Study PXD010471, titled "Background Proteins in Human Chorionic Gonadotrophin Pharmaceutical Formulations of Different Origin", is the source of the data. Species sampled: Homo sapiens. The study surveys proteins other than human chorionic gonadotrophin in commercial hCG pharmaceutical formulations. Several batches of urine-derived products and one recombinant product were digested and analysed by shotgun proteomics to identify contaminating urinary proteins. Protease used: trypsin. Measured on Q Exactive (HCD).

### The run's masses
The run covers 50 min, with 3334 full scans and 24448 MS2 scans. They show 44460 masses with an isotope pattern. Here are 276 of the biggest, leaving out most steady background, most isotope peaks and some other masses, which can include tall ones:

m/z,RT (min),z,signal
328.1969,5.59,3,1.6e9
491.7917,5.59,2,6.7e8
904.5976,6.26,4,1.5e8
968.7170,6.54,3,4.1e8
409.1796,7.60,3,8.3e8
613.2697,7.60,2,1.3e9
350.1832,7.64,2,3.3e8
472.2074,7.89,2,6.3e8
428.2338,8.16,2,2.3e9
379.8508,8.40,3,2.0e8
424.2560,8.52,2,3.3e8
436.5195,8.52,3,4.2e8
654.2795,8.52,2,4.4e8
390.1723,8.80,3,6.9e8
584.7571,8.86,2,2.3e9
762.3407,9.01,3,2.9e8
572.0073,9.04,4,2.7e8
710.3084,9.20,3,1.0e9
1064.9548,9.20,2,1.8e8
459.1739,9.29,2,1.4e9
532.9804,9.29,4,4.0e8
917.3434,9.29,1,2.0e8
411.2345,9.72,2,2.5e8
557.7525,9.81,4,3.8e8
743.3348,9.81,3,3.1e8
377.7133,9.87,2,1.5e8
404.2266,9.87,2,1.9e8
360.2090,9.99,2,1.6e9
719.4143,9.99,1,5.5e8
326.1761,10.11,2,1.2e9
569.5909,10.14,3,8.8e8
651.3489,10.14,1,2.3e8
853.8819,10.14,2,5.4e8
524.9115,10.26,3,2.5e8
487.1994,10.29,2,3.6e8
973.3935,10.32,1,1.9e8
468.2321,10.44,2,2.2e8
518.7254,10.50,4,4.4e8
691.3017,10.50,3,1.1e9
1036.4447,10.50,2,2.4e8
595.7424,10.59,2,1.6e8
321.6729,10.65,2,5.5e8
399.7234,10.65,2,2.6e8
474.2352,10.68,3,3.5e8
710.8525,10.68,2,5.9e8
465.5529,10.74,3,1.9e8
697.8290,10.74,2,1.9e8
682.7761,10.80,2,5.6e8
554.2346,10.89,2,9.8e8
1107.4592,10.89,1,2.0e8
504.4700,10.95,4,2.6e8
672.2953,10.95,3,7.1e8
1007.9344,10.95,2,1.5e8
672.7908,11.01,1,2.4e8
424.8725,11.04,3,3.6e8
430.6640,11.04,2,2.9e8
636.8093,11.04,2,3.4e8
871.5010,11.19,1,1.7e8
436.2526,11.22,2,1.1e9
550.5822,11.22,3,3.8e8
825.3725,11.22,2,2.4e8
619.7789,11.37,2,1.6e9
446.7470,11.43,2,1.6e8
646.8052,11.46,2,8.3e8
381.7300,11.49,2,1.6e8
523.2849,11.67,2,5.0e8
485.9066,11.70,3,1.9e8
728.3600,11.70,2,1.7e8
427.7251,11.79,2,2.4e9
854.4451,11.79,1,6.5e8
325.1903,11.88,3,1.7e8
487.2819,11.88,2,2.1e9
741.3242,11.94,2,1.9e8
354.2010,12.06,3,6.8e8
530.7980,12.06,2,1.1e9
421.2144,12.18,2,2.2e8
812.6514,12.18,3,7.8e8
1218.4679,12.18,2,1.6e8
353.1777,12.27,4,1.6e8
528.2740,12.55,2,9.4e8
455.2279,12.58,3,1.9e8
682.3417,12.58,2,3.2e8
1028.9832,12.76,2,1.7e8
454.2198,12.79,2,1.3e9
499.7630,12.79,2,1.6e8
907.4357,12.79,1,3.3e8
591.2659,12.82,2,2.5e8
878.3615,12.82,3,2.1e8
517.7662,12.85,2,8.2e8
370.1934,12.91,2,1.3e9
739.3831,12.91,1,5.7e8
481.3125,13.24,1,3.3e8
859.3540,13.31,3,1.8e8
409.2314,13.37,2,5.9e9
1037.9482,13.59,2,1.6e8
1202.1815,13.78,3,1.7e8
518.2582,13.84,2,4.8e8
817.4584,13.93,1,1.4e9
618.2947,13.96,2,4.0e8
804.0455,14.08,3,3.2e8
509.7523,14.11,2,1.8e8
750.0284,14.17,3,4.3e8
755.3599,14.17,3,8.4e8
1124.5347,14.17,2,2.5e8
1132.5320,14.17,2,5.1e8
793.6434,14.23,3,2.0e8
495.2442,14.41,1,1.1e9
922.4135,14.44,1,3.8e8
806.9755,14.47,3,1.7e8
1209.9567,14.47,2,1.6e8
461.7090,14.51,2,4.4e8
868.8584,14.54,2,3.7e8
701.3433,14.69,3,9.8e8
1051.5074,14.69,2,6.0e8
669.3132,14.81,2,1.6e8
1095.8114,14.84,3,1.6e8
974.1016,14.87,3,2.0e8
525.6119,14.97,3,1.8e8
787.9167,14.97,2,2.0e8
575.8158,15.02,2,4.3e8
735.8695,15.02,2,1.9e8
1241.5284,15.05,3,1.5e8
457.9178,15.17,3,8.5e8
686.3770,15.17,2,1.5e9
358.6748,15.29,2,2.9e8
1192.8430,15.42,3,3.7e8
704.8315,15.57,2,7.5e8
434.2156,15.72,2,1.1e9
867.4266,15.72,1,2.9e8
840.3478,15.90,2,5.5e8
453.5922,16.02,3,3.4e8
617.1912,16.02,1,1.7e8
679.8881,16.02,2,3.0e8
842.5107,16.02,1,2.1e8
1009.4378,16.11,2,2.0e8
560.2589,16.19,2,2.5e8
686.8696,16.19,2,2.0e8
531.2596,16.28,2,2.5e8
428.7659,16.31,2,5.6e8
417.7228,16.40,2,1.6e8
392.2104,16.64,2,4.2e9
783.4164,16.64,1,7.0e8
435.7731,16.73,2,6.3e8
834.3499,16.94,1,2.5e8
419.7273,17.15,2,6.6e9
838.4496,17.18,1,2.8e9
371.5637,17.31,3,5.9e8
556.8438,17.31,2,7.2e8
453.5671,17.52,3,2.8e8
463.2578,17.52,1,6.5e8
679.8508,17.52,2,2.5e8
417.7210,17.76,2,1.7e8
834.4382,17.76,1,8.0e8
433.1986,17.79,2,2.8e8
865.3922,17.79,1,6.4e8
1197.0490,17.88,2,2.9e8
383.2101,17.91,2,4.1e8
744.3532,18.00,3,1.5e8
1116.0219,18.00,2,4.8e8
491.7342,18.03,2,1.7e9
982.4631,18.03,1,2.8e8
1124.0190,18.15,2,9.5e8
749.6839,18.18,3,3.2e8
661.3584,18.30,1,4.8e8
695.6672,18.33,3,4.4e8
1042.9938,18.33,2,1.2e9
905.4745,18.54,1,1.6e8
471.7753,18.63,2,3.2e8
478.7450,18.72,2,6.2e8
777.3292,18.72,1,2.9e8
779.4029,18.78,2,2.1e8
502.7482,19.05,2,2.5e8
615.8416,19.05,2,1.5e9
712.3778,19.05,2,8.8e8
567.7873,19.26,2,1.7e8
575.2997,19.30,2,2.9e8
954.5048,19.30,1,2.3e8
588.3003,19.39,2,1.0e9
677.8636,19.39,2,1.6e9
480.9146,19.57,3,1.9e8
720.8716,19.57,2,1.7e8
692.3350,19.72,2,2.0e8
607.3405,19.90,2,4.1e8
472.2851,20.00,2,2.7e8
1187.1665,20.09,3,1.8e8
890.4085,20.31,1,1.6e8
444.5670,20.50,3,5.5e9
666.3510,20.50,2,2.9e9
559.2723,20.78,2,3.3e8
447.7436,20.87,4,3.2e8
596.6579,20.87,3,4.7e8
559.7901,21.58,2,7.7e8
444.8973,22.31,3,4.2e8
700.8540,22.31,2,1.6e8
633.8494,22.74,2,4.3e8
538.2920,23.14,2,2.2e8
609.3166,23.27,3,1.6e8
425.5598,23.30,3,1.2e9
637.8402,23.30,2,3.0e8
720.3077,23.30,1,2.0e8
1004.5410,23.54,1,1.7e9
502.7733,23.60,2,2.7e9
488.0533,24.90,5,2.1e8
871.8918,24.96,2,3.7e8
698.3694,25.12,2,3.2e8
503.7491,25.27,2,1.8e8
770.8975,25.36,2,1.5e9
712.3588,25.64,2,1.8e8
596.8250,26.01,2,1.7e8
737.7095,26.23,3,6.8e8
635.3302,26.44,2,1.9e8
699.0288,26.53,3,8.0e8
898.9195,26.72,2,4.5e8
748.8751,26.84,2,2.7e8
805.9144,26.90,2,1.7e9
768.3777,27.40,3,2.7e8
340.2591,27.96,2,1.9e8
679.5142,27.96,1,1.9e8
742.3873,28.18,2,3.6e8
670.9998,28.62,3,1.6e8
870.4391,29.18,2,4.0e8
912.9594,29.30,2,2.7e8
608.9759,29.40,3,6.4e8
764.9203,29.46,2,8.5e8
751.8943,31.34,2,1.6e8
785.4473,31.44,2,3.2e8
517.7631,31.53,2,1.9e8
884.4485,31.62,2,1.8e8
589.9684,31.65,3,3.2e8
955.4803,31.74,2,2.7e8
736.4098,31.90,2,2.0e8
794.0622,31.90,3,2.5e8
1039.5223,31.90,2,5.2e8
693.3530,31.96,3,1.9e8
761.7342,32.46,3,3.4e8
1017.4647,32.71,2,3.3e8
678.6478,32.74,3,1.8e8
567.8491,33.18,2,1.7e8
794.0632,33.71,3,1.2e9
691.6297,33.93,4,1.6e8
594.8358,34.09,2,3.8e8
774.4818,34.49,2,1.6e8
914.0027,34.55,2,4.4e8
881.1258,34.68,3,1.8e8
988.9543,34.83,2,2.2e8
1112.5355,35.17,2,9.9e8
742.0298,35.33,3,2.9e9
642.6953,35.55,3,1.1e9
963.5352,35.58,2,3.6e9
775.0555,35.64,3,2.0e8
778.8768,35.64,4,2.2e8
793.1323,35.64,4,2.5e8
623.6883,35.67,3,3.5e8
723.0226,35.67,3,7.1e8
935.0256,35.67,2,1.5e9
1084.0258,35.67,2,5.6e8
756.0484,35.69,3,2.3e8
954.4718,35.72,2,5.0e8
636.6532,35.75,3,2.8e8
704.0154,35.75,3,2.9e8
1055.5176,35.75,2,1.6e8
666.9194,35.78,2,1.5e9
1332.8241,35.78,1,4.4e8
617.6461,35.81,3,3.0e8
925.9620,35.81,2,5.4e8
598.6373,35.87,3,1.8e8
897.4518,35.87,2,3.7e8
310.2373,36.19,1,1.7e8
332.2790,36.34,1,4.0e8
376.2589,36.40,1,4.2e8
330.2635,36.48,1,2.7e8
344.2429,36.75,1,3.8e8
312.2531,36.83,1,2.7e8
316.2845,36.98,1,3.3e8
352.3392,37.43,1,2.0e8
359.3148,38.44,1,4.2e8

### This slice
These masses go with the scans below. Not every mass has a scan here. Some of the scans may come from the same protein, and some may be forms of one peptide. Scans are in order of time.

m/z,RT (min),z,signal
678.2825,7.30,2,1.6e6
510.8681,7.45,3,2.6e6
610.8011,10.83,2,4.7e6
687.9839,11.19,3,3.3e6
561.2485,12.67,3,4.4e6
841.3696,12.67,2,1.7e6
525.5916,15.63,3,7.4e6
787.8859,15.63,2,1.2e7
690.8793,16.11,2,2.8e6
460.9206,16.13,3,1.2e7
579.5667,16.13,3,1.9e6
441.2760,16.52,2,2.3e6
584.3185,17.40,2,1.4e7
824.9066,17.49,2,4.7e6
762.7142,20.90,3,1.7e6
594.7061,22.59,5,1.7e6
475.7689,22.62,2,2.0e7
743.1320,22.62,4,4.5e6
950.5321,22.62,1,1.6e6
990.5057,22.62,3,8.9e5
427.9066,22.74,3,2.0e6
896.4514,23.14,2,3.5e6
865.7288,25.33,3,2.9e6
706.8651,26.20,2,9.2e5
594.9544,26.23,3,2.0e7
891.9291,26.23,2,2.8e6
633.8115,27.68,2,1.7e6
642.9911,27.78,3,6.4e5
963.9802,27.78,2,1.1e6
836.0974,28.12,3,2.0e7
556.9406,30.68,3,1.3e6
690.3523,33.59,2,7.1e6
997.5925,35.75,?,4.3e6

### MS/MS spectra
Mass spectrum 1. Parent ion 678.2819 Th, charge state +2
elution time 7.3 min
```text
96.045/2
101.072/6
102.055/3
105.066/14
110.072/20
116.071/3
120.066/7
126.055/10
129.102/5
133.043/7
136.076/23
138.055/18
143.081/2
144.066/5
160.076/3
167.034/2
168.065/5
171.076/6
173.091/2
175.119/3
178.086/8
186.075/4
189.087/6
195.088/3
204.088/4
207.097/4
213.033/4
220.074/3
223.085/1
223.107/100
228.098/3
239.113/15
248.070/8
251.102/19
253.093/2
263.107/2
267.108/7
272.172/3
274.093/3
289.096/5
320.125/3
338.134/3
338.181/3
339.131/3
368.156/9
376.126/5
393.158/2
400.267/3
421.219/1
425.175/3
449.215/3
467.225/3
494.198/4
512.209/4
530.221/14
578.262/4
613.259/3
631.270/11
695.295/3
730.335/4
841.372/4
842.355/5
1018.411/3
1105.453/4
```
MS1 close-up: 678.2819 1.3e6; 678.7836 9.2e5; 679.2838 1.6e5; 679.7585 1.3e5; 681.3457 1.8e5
Peaks accounted for:
ion	m/z
a2	223.107
imm(Y)	136.076
imm(H)	110.072
b2	251.102
int. TH	239.113
y5	530.221
y6	631.270
int. THE	368.156
int. SC[Carbamidomethyl]	248.070
int. HE	267.108
y1	120.066
imm(C(cam))	133.043
imm(Q)	101.072
y2-H2O	189.087
int. C[Carbamidomethyl]Q	289.096
int. SC[Carbamidomethyl]Q	376.126
y8-NH3	841.372
y5-H2O	512.209
y10	1105.453
y7	730.335
y2	207.097
int. SC[Carbamidomethyl]-CO	220.074
y1-H2O	102.055
int. VTH	338.181
b3-H2O	320.125
int. VTHE	467.225
y9	1018.411
y6-H2O	613.259
b3	338.134
int. THEG	425.175
y4	393.158
What it could be:
#1 SYSC[Carbamidomethyl]QVTHEGST 99%
Protein: Immunoglobulin lambda constant 2 (IGLC2, P0DOY2) (or a close relative)

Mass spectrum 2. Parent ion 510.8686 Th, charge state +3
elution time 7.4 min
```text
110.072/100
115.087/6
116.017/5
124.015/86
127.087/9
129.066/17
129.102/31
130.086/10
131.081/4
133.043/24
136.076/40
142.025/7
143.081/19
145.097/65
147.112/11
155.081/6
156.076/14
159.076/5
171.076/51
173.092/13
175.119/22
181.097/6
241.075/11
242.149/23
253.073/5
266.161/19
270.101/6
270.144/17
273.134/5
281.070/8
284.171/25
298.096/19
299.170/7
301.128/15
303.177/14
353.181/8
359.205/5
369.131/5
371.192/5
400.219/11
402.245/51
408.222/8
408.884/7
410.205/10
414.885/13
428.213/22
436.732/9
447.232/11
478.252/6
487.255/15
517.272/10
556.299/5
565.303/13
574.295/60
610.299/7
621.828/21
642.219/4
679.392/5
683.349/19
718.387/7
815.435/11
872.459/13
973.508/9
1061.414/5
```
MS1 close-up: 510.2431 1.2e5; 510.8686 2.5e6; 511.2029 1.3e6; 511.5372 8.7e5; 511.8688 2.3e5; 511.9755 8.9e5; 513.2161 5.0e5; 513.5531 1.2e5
Peaks accounted for: no assignments
What it could be: no confident match

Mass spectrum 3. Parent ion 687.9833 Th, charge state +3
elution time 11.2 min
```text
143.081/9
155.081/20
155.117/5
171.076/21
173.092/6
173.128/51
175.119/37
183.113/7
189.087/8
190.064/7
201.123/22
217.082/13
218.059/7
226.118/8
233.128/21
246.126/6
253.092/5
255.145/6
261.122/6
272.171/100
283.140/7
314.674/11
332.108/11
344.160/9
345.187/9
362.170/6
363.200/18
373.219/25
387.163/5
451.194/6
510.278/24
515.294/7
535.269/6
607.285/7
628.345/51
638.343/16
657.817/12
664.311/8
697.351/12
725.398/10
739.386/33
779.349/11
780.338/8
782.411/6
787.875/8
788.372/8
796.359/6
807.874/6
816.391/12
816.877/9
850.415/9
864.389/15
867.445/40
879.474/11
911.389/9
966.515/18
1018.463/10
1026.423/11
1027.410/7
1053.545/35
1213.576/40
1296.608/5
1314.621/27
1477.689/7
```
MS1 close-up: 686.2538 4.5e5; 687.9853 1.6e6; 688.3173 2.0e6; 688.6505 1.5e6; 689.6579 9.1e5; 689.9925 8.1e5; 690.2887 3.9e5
Peaks accounted for:
ion	m/z
y2	272.171
a2	173.128
y10	1213.576
y7	867.445
y1	175.119
y9	1053.545
y6	739.386
y11	1314.621
y3	373.219
y4	510.278
b2	201.123
int. PY-CO	233.128
int. GP	155.081
y8	966.515
y5	638.343
int. TD	217.082
y11^2+	657.817
y14^2+	816.391
int. TDD	332.108
int. PYT-H2O	344.160
y7-NH3	850.415
y13^2+ 13C	788.372
y13^2+	787.875
int. TD-CO	189.087
b2-H2O	183.113
y10^2+	607.285
y12	1477.689
y2-NH3	255.145
y14-NH3^2+	807.874
int. PYT	362.170
int. PY	261.122
y11-H2O	1296.608
What it could be:
#1 VTDDGPYTC[Carbamidomethyl]SVQTQHTPR 99%
Protein: Neuronal growth regulator 1 (NEGR1, Q7Z3B1)

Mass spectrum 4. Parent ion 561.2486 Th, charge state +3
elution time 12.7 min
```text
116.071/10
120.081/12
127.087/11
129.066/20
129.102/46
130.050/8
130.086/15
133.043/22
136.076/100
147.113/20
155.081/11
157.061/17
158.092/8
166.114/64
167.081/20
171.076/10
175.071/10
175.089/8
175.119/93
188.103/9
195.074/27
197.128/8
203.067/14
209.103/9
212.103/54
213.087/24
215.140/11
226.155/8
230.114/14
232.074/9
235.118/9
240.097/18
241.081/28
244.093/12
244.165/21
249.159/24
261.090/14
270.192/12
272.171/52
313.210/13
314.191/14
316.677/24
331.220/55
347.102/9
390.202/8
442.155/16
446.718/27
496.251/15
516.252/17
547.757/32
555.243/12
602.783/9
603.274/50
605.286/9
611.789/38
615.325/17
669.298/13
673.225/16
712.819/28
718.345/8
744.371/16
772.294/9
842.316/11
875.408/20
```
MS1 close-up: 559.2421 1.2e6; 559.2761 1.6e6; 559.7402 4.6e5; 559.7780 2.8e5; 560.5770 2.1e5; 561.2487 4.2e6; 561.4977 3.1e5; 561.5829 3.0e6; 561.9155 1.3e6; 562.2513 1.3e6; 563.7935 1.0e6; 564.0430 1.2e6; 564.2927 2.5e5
Peaks accounted for:
ion	m/z
y1	175.119
y2^2+	166.114
y2	331.220
y10-NH3^2+	603.274
y10^2+	611.789
y9^2+	547.757
y12^2+	712.819
b2-NH3	241.081
y7^2+	446.718
y5^2+	316.677
y7-NH3	875.408
b2-H2O	240.097
y4-NH3	516.252
y5-NH3	615.325
b6-H2O	673.225
b4-H2O	442.155
y8^2+	496.251
y2-NH3	314.191
int. SD	203.067
a2	230.114
int. ME	261.090
y2-H2O	313.210
y11^2+	669.298
int. DQ	244.093
parent-H2O^3+	555.243
int. SD-CO	175.071
int. QC	232.074
b7-H2O	772.294
y10-H2O^2+	602.783
int. DQC	347.102
y1-NH3	158.092
What it could be:
#1 QESDQCVMEVSDRR 99%
Protein: Trefoil factor 2 (TFF2, Q03403)

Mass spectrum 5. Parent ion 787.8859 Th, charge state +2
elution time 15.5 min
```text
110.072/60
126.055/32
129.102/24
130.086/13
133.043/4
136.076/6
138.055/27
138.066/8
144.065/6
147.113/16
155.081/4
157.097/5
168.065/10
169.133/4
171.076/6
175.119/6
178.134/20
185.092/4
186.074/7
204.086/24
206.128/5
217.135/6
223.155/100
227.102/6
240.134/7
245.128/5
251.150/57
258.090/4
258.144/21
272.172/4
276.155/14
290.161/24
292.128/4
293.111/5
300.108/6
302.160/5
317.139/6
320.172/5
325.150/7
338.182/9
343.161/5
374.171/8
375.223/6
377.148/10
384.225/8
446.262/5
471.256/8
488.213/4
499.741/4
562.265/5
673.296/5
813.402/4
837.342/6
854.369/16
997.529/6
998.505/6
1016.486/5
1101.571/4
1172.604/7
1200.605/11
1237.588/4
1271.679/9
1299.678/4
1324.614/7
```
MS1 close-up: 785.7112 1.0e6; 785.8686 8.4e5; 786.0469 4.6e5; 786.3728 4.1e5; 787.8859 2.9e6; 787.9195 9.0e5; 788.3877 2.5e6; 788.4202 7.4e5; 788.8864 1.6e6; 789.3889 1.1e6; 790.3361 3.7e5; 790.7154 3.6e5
Peaks accounted for:
ion	m/z
a2	223.155
imm(H)	110.072
b2	251.150
y7	854.369
b3	338.182
int. PFE	374.171
int. PSAK	384.225
y12	1324.614
imm(Y)	136.076
y7-NH3	837.342
int. PFENGQ	673.296
int. SPSA	343.161
b3-H2O	320.172
y2-NH3	293.111
y2-H2O	292.128
int. PFEN	488.213
y11	1237.588
What it could be:
#1 HISPSAKPFENGQY 50%
Protein: Neuronal growth regulator 1 (NEGR1, Q7Z3B1), if the peptide is right

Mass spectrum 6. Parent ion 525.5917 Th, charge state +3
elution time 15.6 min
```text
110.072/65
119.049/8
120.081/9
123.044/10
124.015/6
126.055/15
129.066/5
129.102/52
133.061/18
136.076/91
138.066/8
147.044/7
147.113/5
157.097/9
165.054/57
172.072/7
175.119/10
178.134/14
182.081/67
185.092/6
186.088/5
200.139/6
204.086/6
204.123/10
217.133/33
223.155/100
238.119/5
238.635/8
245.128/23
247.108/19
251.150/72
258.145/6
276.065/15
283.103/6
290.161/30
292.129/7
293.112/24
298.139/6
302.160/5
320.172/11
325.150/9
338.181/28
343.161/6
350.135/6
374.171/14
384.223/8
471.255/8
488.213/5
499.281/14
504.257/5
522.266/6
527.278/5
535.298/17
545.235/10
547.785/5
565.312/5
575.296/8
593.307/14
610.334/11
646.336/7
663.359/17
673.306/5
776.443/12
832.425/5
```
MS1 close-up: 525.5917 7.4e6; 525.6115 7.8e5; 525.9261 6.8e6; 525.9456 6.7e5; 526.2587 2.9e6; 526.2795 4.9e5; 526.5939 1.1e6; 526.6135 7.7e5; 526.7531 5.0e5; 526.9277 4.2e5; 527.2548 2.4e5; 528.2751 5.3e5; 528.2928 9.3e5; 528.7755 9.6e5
Peaks accounted for:
ion	m/z
a2	223.155
imm(Y)	136.076
b2	251.150
y1	182.081
imm(H)	110.072
int. PF-CO	217.133
b3	338.181
y2-NH3	293.112
int. PF	245.128
int. PFE	374.171
b6	593.307
b3-H2O	320.172
int. PFENG	545.235
imm(F)	120.081
int. SP-CO	157.097
int. PSAK	384.223
b6-H2O	575.296
y2-H2O	292.129
int. NG	172.072
int. AK	200.139
int. SP	185.092
b5	522.266
int. SPSA	343.161
y3-NH3	350.135
int. PFEN	488.213
b10^2+	547.785
int. GQ	186.088
b5-H2O	504.257
a6	565.312
What it could be:
#1 HISPSAKPFENGQY 90%
Protein: Neuronal growth regulator 1 (NEGR1, Q7Z3B1)

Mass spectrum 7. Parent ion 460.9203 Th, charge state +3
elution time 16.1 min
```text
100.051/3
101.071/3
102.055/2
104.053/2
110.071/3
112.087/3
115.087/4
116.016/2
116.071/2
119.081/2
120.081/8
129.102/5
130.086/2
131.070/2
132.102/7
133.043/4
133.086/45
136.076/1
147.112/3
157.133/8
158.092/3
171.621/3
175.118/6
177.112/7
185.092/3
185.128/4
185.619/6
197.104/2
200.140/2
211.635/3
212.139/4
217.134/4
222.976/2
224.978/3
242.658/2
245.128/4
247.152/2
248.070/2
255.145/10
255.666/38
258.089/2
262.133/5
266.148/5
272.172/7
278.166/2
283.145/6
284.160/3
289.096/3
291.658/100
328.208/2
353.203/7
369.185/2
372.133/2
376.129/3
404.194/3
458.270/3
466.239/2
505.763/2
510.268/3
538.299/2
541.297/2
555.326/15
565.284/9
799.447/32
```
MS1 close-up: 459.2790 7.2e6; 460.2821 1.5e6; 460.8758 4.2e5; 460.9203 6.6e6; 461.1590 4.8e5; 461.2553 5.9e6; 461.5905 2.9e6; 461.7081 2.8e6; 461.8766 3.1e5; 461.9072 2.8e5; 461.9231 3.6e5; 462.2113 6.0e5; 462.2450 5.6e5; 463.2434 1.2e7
Peaks accounted for:
ion	m/z
b5^2+	291.658
y7	799.447
y5	555.326
y2-NH3	255.145
b5-NH3	565.284
imm(F)	120.081
y2	272.172
b3-NH3	353.203
b3^2+	185.619
y1	175.118
b5-NH3^2+	283.145
int. PSV-H2O	266.148
int. PF-CO	217.134
int. PF	245.128
int. PS	185.092
imm(R-NH3)	112.087
y1-NH3	158.092
y4	458.270
int. PSV	284.160
int. RPD	369.185
y5^2+	278.166
y5-NH3	538.299
int. RPDP	466.239
b9^2+	505.763
b2-NH3	197.104
What it could be:
#1 GRRPDPFPSVPR 99%
Protein: ADAMTS-like protein 4 (ADAMTSL4, Q6UY14)

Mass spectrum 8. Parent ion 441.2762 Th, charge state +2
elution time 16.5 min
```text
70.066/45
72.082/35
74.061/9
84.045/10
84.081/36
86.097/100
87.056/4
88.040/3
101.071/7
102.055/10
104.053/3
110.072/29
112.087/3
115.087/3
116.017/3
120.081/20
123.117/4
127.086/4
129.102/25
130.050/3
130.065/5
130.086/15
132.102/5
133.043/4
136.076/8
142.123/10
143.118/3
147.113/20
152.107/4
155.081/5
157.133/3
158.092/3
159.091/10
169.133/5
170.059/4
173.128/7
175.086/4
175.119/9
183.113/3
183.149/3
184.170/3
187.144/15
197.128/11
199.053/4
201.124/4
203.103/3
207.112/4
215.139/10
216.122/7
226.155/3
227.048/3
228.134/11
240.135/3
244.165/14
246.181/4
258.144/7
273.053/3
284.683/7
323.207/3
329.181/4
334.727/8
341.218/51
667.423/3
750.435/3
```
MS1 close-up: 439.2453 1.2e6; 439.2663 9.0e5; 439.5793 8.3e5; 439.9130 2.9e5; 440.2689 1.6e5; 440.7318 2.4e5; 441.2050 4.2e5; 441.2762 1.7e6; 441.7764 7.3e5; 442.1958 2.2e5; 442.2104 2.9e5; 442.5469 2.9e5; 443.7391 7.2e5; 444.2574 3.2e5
Peaks accounted for:
ion	m/z
imm(L/I)	86.097
y3	341.218
imm(P)	70.066
imm(K-NH3)	84.081
imm(V)	72.082
y1-H2O	129.102
y1	147.113
y1-NH3	130.086
a2	187.144
y2	244.165
int. VQ	228.134
b2-H2O	197.128
imm(Q-NH3)	84.045
b2	215.139
imm(T)	74.061
int. TV-CO	173.128
imm(Q)	101.071
int. TVQ	329.181
int. TV	201.124
y3-H2O	323.207
int. TV-H2O	183.113
y2-H2O	226.155
What it could be:
#1 LTVQVPPK 90%
Protein: Neuronal growth regulator 1 (NEGR1, Q7Z3B1)

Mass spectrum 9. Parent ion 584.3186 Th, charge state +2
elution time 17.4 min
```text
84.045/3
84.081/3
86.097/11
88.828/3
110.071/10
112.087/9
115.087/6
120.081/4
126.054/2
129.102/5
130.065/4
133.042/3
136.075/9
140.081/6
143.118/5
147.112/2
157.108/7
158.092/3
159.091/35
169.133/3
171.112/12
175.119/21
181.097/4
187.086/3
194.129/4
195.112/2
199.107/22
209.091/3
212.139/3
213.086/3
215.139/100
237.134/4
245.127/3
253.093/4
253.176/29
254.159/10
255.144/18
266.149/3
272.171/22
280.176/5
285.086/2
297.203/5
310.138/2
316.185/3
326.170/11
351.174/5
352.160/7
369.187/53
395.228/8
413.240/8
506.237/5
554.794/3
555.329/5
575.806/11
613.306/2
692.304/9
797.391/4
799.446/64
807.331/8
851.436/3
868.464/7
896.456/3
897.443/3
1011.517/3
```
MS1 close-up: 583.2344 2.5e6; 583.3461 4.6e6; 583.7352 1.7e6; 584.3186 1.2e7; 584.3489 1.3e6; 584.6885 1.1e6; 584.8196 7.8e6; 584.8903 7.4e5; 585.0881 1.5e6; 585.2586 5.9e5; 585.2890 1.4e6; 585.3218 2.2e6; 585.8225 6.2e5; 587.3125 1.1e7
Compared with scan 7, the neutral mass is about 213.12 Da lighter. Recurring here: scan 7's y1, y2, y5 and y7.
Peaks accounted for:
ion	m/z
y7	799.446
b3	369.187
y2	272.171
y1	175.119
y2-NH3	255.144
parent-NH3^2+	575.806
b2	254.159
imm(R-NH3)	112.087
y1-H2O	157.108
b3-NH3	352.160
a8	868.464
b3-H2O	351.174
y5	555.329
imm(F)	120.081
b2-NH3	237.134
b7	797.391
y8-NH3	897.443
y1-NH3	158.092
b8	896.456
y9	1011.517
int. PDP	310.138
b5	613.306
What it could be:
#1 RPDPFPSVPR 99%
Protein: ADAMTS-like protein 4 (ADAMTSL4, Q6UY14)

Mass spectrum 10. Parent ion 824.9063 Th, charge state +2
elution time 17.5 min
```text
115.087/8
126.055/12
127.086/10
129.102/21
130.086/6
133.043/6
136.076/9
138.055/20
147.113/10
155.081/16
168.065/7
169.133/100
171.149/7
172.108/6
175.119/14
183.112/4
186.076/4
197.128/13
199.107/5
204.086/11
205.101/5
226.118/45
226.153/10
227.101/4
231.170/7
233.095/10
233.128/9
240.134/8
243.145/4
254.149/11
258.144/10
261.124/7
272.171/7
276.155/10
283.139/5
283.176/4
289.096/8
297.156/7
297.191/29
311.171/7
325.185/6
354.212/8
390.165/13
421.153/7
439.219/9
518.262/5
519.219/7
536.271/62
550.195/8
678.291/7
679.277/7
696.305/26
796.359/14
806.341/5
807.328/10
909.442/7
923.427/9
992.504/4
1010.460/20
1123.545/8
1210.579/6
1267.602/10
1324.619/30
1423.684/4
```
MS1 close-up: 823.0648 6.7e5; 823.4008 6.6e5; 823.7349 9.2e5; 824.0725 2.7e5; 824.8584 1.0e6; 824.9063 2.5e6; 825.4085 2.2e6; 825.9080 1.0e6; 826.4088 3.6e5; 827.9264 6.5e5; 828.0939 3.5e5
Peaks accounted for:
ion	m/z
y4	536.271
b3	226.118
y12	1324.619
a4	297.191
y5	696.305
y1-H2O	129.102
y8	1010.460
int. PYE	390.165
int. GPV	254.149
y1	147.113
y11	1267.602
y2-H2O	258.144
y6-NH3	807.328
y2	276.155
imm(Y)	136.076
y3	439.219
y7	923.427
int. C[Carbamidomethyl]PYE	550.195
y9	1123.545
y5-NH3	679.277
int. C[Carbamidomethyl]PY	421.153
y5-H2O	678.291
int. GPVG	311.171
b13	1210.579
imm(C(cam))	133.043
y1-NH3	130.086
b4	325.185
y4-H2O	518.262
y13	1423.684
What it could be:
#1 AGPVGGSLSVQC[Carbamidomethyl]PYEK 99%
Protein: CMRF35-like molecule 8 (CD300A, Q9UGN4)

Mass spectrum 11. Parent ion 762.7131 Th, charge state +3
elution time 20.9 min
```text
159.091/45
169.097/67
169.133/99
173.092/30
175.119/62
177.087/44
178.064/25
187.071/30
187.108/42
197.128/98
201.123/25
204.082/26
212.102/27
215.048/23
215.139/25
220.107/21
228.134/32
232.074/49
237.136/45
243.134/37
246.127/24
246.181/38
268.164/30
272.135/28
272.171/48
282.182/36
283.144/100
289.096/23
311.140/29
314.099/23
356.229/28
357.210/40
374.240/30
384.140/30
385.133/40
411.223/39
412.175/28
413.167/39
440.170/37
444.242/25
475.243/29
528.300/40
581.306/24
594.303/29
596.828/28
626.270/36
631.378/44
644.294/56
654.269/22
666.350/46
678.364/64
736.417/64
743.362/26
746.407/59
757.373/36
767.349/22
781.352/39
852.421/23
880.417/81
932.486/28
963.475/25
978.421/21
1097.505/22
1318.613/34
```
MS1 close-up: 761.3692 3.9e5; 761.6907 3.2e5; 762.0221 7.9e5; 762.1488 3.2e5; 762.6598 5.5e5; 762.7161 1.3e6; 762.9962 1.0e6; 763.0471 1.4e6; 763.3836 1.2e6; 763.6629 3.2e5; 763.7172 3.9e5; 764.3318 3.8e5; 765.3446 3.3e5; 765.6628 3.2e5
Peaks accounted for:
ion	m/z
b8	880.417
b2	237.136
y2	177.087
b7	781.352
y5	444.242
y6	581.306
a8	852.421
y10	1097.505
What it could be:
#1 VHKEDDGVPVIC[Carbamidomethyl]QVEHPAVTG 90%
Protein: Cell adhesion molecule 1 (CADM1, Q9BY67)

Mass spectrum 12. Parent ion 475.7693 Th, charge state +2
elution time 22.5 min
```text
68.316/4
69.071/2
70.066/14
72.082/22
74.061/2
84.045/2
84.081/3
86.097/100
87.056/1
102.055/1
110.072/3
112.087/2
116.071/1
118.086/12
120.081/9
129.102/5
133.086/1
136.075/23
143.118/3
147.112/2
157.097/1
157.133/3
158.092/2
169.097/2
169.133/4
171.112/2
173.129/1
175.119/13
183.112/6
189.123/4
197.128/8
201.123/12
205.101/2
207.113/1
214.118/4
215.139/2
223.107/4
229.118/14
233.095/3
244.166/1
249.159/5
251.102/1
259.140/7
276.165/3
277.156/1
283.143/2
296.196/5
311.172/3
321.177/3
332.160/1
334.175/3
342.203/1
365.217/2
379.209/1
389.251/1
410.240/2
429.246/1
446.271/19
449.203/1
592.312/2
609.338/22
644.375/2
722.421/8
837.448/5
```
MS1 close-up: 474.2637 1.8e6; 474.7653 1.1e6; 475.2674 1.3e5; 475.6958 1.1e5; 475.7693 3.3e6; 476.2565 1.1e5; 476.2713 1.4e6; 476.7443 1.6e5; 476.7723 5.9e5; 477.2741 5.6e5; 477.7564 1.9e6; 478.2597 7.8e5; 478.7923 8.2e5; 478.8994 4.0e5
Peaks accounted for:
ion	m/z
imm(L/I)	86.097
imm(Y)	136.075
y5	609.338
y4	446.271
b2	229.118
y1	175.119
a2	201.123
y6	722.421
int. IT-H2O	197.128
y2-NH3	259.140
y7	837.448
int. IY-CO	249.159
int. IYG	334.175
y2	276.165
int. GI-CO	143.118
y1-NH3	158.092
int. IT	215.139
y5-NH3	592.312
imm(R-NH3)	112.087
int. GI	171.112
imm(T)	74.061
y3	389.251
y4-NH3	429.246
int. IY	277.156
b3	342.203
int. DIYG	449.203
What it could be:
#1 LDIYGITR 99%
Protein: Neuronal growth regulator 1 (NEGR1, Q7Z3B1)

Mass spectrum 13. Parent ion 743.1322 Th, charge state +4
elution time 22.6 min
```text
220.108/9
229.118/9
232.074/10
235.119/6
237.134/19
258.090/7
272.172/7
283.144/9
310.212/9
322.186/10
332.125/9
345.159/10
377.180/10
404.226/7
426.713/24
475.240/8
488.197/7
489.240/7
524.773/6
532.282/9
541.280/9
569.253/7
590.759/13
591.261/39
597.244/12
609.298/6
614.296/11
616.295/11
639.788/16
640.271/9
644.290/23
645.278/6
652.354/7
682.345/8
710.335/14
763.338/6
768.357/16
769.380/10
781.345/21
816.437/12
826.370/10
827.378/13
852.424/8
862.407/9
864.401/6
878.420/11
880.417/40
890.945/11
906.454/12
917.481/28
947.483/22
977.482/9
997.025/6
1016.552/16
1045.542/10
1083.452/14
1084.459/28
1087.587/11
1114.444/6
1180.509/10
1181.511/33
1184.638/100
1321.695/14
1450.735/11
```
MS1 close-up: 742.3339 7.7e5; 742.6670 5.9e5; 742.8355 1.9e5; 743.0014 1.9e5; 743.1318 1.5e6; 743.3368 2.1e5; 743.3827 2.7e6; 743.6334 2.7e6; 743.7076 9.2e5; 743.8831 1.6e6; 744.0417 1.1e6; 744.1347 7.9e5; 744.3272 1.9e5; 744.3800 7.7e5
Compared with scan 11, the neutral mass is about 683.38 Da heavier. Recurring here: scan 11's b2, b7 and b8.
Peaks accounted for:
ion	m/z
y11	1184.638
b8	880.417
y8	917.481
y17^2+	947.483
b7	781.345
b2	237.134
y9	1016.552
y12	1321.695
y7	816.437
y10	1087.587
y13	1450.735
y16^2+	890.945
y19^2+	1045.542
int. ICQ	345.159
int. CQ	232.074
b9	977.482
y4	532.282
int. VE	229.118
b8-H2O	862.407
int. PVI	310.212
int. PVICQ	541.280
a8	852.424
y12-H2O^2+	652.354
y3	404.226
int. KEDD	488.197
b9^2+	489.240
y18^2+	997.025
b5	609.298
b7-H2O	763.338
int. HP	235.119
What it could be:
#1 VHKEDDGVPVICQVEHPAVTGNLQTQR 99%
Protein: Cell adhesion molecule 1 (CADM1, Q9BY67)

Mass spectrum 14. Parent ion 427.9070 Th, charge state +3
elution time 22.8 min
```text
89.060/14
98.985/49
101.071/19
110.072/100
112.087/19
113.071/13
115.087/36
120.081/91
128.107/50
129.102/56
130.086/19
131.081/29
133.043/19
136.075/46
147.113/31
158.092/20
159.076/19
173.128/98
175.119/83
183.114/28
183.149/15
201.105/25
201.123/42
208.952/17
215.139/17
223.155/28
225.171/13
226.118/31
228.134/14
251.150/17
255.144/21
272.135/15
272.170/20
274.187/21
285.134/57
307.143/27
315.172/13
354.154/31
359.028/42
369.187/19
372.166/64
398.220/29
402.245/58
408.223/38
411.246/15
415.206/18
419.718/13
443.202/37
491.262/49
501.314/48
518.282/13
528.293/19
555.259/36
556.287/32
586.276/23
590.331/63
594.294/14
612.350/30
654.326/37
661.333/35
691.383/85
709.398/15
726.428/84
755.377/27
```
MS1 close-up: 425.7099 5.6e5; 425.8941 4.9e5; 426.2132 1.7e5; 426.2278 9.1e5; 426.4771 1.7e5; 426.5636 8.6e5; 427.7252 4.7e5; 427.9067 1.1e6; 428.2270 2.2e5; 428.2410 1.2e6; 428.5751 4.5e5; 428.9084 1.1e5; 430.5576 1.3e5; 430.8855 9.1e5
Peaks accounted for:
ion	m/z
imm(H)	110.072
imm(F)	120.081
y6	726.428
y1	175.119
int. SFH	372.166
y3	402.245
y4	501.314
b4	443.202
b5	556.287
int. SFH-H2O	354.154
y5-NH3	612.350
a2	131.081
int. FHI	398.220
y2	274.187
y1-NH3	158.092
imm(R-NH3)	112.087
b2	159.076
a5	528.293
imm(Q)	101.071
a4	415.206
y6-NH3	709.398
What it could be:
#1 ASFHIPQVQVR 99%
Protein: Programmed cell death 1 ligand 2 (PDCD1LG2, Q9BQ51)

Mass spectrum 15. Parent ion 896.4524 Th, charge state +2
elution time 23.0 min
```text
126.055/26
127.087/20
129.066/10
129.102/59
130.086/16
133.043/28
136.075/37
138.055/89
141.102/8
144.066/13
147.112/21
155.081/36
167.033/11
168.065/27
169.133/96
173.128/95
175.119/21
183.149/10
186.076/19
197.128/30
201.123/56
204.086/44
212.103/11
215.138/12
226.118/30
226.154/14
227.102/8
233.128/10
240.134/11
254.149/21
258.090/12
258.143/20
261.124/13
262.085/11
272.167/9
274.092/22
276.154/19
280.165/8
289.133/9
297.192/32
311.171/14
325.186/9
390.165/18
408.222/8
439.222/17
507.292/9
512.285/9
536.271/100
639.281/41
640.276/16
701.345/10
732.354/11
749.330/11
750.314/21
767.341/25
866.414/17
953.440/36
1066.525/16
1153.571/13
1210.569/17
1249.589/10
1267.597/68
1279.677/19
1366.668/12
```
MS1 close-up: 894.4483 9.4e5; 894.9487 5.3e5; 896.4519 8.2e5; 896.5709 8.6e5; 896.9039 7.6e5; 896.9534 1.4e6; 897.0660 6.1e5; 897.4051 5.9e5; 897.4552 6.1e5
Relative to scan 10, this peptide measures about 143.09 Da heavier. Shared peaks include scan 10's y1, y2, y3 and y4. Shifted by that mass: scan 10's y7 to 1066.525 (y9 here), y8 to 1153.571 (y10 here).
Peaks accounted for:
ion	m/z
y4	536.271
int. PV-CO	169.133
a2	173.128
y12	1267.597
y1-H2O	129.102
b2	201.123
y5	639.281
imm(Y)	136.075
y8	953.440
int. GP	155.081
int. AGP	226.118
int. PV	197.128
y6	767.341
y6-NH3	750.314
y1	147.112
b3-H2O	254.149
int. GP-CO	127.087
y2-H2O	258.143
y2	276.154
int. PYE	390.165
y7	866.414
y3	439.222
y11	1210.569
y1-NH3	130.086
y9	1066.525
b4-H2O	311.171
y10	1153.571
int. PY	261.124
y13	1366.668
y14^2+	732.354
y6-H2O	749.330
int. PY-CO	233.128
int. AG	129.066
y12-H2O	1249.589
int. VAGP	325.186
b6-H2O	507.292
b5-H2O	408.222
What it could be:
#1 TVAGPVGGSLSVQCPYEK 99%
Protein: CMRF35-like molecule 8 (CD300A, Q9UGN4)

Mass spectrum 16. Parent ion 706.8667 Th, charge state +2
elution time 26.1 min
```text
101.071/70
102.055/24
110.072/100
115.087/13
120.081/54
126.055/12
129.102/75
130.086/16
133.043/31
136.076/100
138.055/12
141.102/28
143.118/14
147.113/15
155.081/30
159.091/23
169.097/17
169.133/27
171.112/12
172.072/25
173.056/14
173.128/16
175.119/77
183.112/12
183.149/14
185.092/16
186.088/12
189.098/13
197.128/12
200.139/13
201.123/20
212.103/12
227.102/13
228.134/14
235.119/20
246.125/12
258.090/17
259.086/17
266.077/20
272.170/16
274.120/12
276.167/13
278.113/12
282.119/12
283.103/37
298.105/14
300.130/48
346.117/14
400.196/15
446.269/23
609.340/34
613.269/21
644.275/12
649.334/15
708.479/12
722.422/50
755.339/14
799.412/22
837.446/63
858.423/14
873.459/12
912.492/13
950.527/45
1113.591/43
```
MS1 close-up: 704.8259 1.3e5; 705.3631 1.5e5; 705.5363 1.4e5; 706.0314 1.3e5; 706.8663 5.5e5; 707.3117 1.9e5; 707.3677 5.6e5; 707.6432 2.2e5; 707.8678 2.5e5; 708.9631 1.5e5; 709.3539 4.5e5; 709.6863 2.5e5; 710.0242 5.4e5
Relative to scan 12, this peptide measures about 462.19 Da heavier. Recurring here: scan 12's y1, y2, y4, y5, y6 and y7.
Peaks accounted for:
ion	m/z
imm(Y)	136.076
y1	175.119
imm(Q)	101.071
y7	837.446
y6	722.422
b3	300.130
y8	950.527
y9	1113.591
b3-NH3	283.103
y5	609.340
b2	172.072
y4	446.269
y2	276.167
b3-H2O	282.119
What it could be:
#1 NGQYLDIYGITR 99%
Protein: Neuronal growth regulator 1 (NEGR1, Q7Z3B1)

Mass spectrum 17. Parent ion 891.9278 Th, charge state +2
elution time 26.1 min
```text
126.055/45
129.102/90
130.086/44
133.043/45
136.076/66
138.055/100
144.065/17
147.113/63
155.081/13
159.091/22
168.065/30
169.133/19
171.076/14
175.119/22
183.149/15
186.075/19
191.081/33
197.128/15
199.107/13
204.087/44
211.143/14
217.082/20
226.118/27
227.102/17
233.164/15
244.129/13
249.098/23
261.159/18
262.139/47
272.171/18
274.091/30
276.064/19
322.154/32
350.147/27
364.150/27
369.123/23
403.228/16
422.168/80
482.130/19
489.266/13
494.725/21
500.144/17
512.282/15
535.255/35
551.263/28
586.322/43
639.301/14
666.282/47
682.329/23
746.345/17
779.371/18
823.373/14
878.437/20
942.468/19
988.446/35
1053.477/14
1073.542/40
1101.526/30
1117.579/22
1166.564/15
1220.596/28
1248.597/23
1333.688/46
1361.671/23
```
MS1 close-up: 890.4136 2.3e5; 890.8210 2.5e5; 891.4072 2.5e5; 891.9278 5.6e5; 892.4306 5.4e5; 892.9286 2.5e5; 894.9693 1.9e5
Peaks accounted for:
ion	m/z
y1-H2O	129.102
y3	422.168
imm(Y)	136.076
y1	147.113
b4	666.282
y2	262.139
a10	1333.688
imm(C(cam))	133.043
y1-NH3	130.086
b7	988.446
y4	535.255
a2	322.154
b8	1101.526
a9	1220.596
b8^2+	551.263
b2	350.147
b9	1248.597
y5	682.329
b10	1361.671
imm(W)	159.091
y9	1117.579
b7^2+	494.725
y2-H2O	244.129
What it could be:
#1 YWC[Carbamidomethyl]RPPQIFLC[Carbamidomethyl]DK 99%
Protein: CMRF35-like molecule 8 (CD300A, Q9UGN4)

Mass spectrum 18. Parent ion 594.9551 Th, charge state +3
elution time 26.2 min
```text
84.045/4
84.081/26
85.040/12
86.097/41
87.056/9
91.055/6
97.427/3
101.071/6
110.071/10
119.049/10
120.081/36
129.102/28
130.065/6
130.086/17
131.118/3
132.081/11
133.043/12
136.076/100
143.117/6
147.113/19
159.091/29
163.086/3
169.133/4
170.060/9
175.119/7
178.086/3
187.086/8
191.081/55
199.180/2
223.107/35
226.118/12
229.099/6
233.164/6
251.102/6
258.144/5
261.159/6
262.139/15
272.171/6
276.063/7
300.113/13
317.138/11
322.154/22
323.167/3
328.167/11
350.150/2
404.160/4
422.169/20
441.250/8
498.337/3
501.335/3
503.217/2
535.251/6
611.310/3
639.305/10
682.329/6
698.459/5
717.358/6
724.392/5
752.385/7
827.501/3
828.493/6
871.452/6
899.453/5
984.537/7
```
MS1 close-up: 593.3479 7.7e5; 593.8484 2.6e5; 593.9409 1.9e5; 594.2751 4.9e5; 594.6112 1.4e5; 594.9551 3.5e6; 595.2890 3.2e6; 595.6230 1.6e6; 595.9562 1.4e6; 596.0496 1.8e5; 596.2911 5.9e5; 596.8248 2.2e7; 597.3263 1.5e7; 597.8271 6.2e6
The same neutral mass as scan 17, in a different charge state and at about the same time. The peaks in common include scan 17's b2, y1, y2, y3, y4 and y5.
Peaks accounted for:
ion	m/z
imm(Y)	136.076
imm(L/I)	86.097
imm(F)	120.081
imm(W)	159.091
y1-H2O	129.102
imm(K-NH3)	84.081
a2	322.154
y3	422.169
y1	147.113
y1-NH3	130.086
y2	262.139
imm(C(cam))	133.043
int. PQ	226.118
int. C[Carbamidomethyl]R	317.138
int. C[Carbamidomethyl]D	276.063
imm(Q)	101.071
y4	535.251
int. IF	261.159
y5	682.329
int. IF-CO	233.164
y11^2+	717.358
y3-H2O	404.160
imm(Q-NH3)	84.045
b2	350.150
int. WC[Carbamidomethyl]R	503.217
What it could be:
#1 YWC[Carbamidomethyl]RPPQIFLC[Carbamidomethyl]DK 99%
Protein: CMRF35-like molecule 8 (CD300A, Q9UGN4)

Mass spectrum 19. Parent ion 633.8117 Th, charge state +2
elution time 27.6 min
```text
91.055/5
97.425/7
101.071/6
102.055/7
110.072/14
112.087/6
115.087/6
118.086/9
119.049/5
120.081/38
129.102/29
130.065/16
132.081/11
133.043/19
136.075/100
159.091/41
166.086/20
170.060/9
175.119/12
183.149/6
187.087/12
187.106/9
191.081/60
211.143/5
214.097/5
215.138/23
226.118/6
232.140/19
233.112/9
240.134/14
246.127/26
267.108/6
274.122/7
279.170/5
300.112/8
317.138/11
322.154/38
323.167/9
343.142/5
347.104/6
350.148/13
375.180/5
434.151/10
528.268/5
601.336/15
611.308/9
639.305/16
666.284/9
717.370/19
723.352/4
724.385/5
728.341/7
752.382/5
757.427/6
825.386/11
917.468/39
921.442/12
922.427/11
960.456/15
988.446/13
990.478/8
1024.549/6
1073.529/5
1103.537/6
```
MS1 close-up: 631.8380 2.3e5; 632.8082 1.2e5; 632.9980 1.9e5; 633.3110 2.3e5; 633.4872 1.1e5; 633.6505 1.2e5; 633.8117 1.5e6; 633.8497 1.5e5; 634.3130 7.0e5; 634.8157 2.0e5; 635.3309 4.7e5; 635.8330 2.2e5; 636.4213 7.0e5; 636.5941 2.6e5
Relative to scan 17, the neutral mass is about 516.23 Da lighter. Recurring here: scan 17's b2, b4 and b7. Shifted by that mass: scan 17's y9 to 601.336 (y5 here).
Peaks accounted for:
ion	m/z
imm(Y)	136.075
imm(W)	159.091
y7	917.468
a2	322.154
imm(F)	120.081
y1	166.086
imm(C(cam))	133.043
y5	601.336
a7	960.456
b2	350.148
b7	988.446
b4	666.284
imm(R-NH3)	112.087
y6	757.427
y8	1103.537
imm(Q)	101.071
y2	279.170
What it could be:
#1 YWC[Carbamidomethyl]RPPQIF 99%
Protein: CMRF35-like molecule 8 (CD300A, Q9UGN4)

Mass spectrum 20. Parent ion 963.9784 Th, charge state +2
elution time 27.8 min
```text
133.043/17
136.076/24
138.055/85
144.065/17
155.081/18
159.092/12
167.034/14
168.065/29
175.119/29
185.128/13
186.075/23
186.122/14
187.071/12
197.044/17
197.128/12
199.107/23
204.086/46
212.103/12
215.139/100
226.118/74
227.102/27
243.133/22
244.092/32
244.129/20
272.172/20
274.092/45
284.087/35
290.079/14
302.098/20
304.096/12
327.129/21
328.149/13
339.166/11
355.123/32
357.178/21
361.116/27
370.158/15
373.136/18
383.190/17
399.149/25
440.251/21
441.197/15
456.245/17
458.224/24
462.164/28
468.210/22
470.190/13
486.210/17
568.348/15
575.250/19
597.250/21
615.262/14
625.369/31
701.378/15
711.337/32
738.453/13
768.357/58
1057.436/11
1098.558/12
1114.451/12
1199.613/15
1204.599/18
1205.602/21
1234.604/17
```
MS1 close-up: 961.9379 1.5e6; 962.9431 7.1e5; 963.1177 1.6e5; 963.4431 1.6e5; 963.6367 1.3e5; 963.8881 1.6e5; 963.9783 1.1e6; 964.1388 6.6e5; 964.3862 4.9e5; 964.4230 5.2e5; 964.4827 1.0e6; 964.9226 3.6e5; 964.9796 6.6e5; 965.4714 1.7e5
Peaks accounted for:
ion	m/z
y2	215.139
b3-H2O	284.087
b4-H2O	355.123
int. GDA	244.092
y6	625.369
int. TC[Carbamidomethyl]EA	462.164
int. C[Carbamidomethyl]EA	361.116
b5-H2O	468.210
y4	440.251
int. GDAL	357.178
b6-H2O	597.250
b3	302.098
b4	373.136
imm(C(cam))	133.043
y11	1199.613
y5	568.348
b6	615.262
y7	738.453
y2-H2O	197.128
b2	187.071
y10	1098.558
What it could be:
#1 EGDALELTC[Carbamidomethyl]EAIGKPQPV 99%
Protein: Cell adhesion molecule 1 (CADM1, Q9BY67)

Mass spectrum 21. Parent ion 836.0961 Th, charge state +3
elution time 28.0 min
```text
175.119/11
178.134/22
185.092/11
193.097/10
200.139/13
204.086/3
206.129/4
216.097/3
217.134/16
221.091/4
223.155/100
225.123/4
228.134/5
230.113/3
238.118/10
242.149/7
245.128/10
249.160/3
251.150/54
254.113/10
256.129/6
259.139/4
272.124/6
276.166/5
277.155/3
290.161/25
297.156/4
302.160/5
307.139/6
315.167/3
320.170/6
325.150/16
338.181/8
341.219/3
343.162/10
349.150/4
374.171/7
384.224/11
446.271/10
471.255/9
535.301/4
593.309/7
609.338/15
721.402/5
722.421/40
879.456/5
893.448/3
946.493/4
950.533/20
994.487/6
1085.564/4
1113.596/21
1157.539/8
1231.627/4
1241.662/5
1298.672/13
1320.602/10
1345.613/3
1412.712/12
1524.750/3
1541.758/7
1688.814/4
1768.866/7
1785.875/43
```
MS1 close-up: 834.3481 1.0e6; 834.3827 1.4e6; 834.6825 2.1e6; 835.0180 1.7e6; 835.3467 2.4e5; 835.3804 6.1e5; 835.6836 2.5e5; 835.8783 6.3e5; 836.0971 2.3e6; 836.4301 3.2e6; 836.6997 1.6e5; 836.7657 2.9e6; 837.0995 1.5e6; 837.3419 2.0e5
Relative to scan 6, this peptide measures about 931.51 Da heavier. The peaks in common include scan 6's b2, b3 and b6. Moved by the same mass: that scan's y1 to 1113.596 (y9 here).
Peaks accounted for:
ion	m/z
a2	223.155
b2	251.150
y15	1785.875
y6	722.421
y9	1113.596
y8	950.533
int. PF-CO	217.134
y5	609.338
int. AK	200.139
y11	1298.672
y12	1412.712
int. SP	185.092
y1	175.119
int. PSAK	384.224
int. SPS-H2O	254.113
int. PSA-H2O	238.118
int. YG-CO	193.097
int. SPSA	343.162
int. PF	245.128
y4	446.271
b3	338.181
y13	1541.758
b6	593.309
int. PFE	374.171
y15-NH3	1768.866
int. SPS	272.124
int. PSA	256.129
b3-H2O	320.170
b7	721.402
y2	276.166
y10	1241.662
int. YG	221.091
int. GQY	349.150
y2-NH3	259.139
b6^2+	297.156
y14	1688.814
y13-NH3	1524.750
y15^2+	893.448
int. YL-CO	249.160
int. YL	277.155
What it could be:
#1 HISPSAKPFENGQYLDIYGITR 99%
Protein: Neuronal growth regulator 1 (NEGR1, Q7Z3B1)

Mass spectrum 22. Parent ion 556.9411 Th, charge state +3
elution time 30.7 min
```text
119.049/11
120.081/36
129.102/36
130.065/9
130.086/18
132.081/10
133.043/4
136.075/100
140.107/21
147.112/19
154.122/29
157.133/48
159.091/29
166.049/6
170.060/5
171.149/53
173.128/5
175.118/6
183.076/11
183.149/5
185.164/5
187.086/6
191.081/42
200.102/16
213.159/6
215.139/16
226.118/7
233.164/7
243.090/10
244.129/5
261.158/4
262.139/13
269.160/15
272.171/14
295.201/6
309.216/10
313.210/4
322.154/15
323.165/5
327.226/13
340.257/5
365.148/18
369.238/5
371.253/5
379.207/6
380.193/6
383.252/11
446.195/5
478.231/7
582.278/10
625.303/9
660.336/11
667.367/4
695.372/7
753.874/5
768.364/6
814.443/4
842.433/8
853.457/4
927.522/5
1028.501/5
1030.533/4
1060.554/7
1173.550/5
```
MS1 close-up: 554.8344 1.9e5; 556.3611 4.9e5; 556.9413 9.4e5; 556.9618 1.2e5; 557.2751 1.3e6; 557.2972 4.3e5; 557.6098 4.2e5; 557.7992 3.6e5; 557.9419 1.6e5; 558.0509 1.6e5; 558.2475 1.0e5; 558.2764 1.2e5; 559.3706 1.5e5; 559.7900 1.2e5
Relative to scan 18, the neutral mass is about 114.04 Da lighter. Shared peaks include scan 18's y1 and y2. Moved by the same mass, divided by the ion's charge: that scan's y11^2+ to 660.336.
Peaks accounted for:
ion	m/z
imm(Y)	136.075
imm(F)	120.081
y1-H2O	129.102
imm(W)	159.091
y1	147.112
y3	365.148
y1-NH3	130.086
a2	322.154
y2	262.139
y3^2+	183.076
y11^2+	660.336
y5	625.303
y4	478.231
y9	1060.554
int. WCR	446.195
y2-H2O	244.129
b9-H2O	1173.550
What it could be:
#1 YWCRPPQIFLCDK 98%
Protein: CMRF35-like molecule 8 (CD300A, Q9UGN4)

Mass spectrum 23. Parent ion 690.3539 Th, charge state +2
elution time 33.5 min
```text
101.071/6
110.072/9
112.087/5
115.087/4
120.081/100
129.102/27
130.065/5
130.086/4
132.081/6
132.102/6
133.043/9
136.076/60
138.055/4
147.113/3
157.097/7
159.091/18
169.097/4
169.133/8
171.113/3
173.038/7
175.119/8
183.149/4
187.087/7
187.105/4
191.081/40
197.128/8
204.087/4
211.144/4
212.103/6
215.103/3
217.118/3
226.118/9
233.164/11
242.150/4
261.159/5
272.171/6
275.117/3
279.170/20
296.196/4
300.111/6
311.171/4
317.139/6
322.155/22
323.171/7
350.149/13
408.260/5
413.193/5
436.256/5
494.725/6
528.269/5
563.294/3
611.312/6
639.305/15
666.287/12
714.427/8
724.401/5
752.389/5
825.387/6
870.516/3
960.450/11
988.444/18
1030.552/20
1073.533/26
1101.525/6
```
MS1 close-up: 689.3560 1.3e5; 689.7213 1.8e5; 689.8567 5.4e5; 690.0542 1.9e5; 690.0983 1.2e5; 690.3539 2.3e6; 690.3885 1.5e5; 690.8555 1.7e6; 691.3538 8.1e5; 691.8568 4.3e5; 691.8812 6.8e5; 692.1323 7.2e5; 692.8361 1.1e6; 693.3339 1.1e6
Compared with scan 19, the neutral mass is about 113.08 Da heavier. Recurring here: scan 19's b2, b4 and b7. Moved by the same mass: scan 19's y1 to 279.170 (y2 here), y6 to 870.516 (y7 here), y7 to 1030.552 (y8 here).
Peaks accounted for:
ion	m/z
imm(F)	120.081
imm(Y)	136.076
a8	1073.533
a2	322.155
y2	279.170
y8	1030.552
imm(W)	159.091
b7	988.444
b2	350.149
b4	666.287
a7	960.450
int. PQ	226.118
imm(C(cam))	133.043
int. PPQ	323.171
b8	1101.525
b7^2+	494.725
int. C[Carbamidomethyl]R	317.139
y1	132.102
imm(Q)	101.071
imm(R-NH3)	112.087
int. PPQI	436.256
y2-H2O	261.159
int. QI	242.150
y7	870.516
What it could be:
#1 YWC[Carbamidomethyl]RPPQIFL 99%
Protein: CMRF35-like molecule 8 (CD300A, Q9UGN4)

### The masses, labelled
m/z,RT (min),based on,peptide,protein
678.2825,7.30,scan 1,SYSC[Carbamidomethyl]QVTHEGST,IGLC2 (or a close relative)
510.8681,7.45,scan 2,unassigned,-
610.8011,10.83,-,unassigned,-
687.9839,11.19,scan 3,VTDDGPYTC[Carbamidomethyl]SVQTQHTPR,NEGR1
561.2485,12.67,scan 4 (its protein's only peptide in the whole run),QESDQCVMEVSDRR,TFF2 (rests on one peptide)
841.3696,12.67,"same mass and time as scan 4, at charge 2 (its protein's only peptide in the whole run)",QESDQCVMEVSDRR,TFF2 (rests on one peptide)
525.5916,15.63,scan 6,HISPSAKPFENGQY,NEGR1
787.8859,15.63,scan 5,HISPSAKPFENGQY (uncertain),"NEGR1, if the peptide is right"
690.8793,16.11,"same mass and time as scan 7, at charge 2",GRRPDPFPSVPR,ADAMTSL4
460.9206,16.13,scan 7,GRRPDPFPSVPR,ADAMTSL4
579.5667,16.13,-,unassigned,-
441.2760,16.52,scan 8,LTVQVPPK,NEGR1
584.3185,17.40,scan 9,RPDPFPSVPR,ADAMTSL4
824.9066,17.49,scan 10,AGPVGGSLSVQC[Carbamidomethyl]PYEK,CD300A
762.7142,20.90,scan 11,VHKEDDGVPVIC[Carbamidomethyl]QVEHPAVTG,CADM1
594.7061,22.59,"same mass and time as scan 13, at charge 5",VHKEDDGVPVICQVEHPAVTGNLQTQR,CADM1
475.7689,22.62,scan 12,LDIYGITR,NEGR1
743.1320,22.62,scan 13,VHKEDDGVPVICQVEHPAVTGNLQTQR,CADM1
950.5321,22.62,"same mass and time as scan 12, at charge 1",LDIYGITR,NEGR1
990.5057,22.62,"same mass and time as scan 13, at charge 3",VHKEDDGVPVICQVEHPAVTGNLQTQR,CADM1
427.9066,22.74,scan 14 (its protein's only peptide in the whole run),ASFHIPQVQVR,PDCD1LG2 (rests on one peptide)
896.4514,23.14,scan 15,TVAGPVGGSLSVQCPYEK,CD300A
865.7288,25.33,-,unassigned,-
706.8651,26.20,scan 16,NGQYLDIYGITR,NEGR1
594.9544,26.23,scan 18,YWC[Carbamidomethyl]RPPQIFLC[Carbamidomethyl]DK,CD300A
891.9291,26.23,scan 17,YWC[Carbamidomethyl]RPPQIFLC[Carbamidomethyl]DK,CD300A
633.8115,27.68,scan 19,YWC[Carbamidomethyl]RPPQIF,CD300A
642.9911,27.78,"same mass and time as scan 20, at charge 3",EGDALELTC[Carbamidomethyl]EAIGKPQPV,CADM1
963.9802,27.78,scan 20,EGDALELTC[Carbamidomethyl]EAIGKPQPV,CADM1
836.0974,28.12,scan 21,HISPSAKPFENGQYLDIYGITR,NEGR1
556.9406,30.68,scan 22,YWCRPPQIFLCDK,CD300A
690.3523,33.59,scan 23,YWC[Carbamidomethyl]RPPQIFL,CD300A
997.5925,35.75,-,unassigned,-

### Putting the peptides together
- Scans 3, 6, 8, 12, 16 and 21: 6 peptides of Neuronal growth regulator 1 (NEGR1, Q7Z3B1). These scans cover residues 110-127, 133-140 and 174-195 of its 354 residues. Scan 5 may belong here too.
- Scans 7 and 9: 2 peptides of ADAMTS-like protein 4 (ADAMTSL4, Q6UY14). These scans cover residues 296-307 of its 1074 residues.
- Scans 10, 15, 17, 18, 19, 22 and 23: 5 peptides of CMRF35-like molecule 8 (CD300A, Q9UGN4). These scans cover residues 23-40 and 48-60 of its 299 residues.
- Scans 11, 13 and 20: 3 peptides of Cell adhesion molecule 1 (CADM1, Q9BY67). These scans cover residues 209-235 and 259-276 of its 442 residues.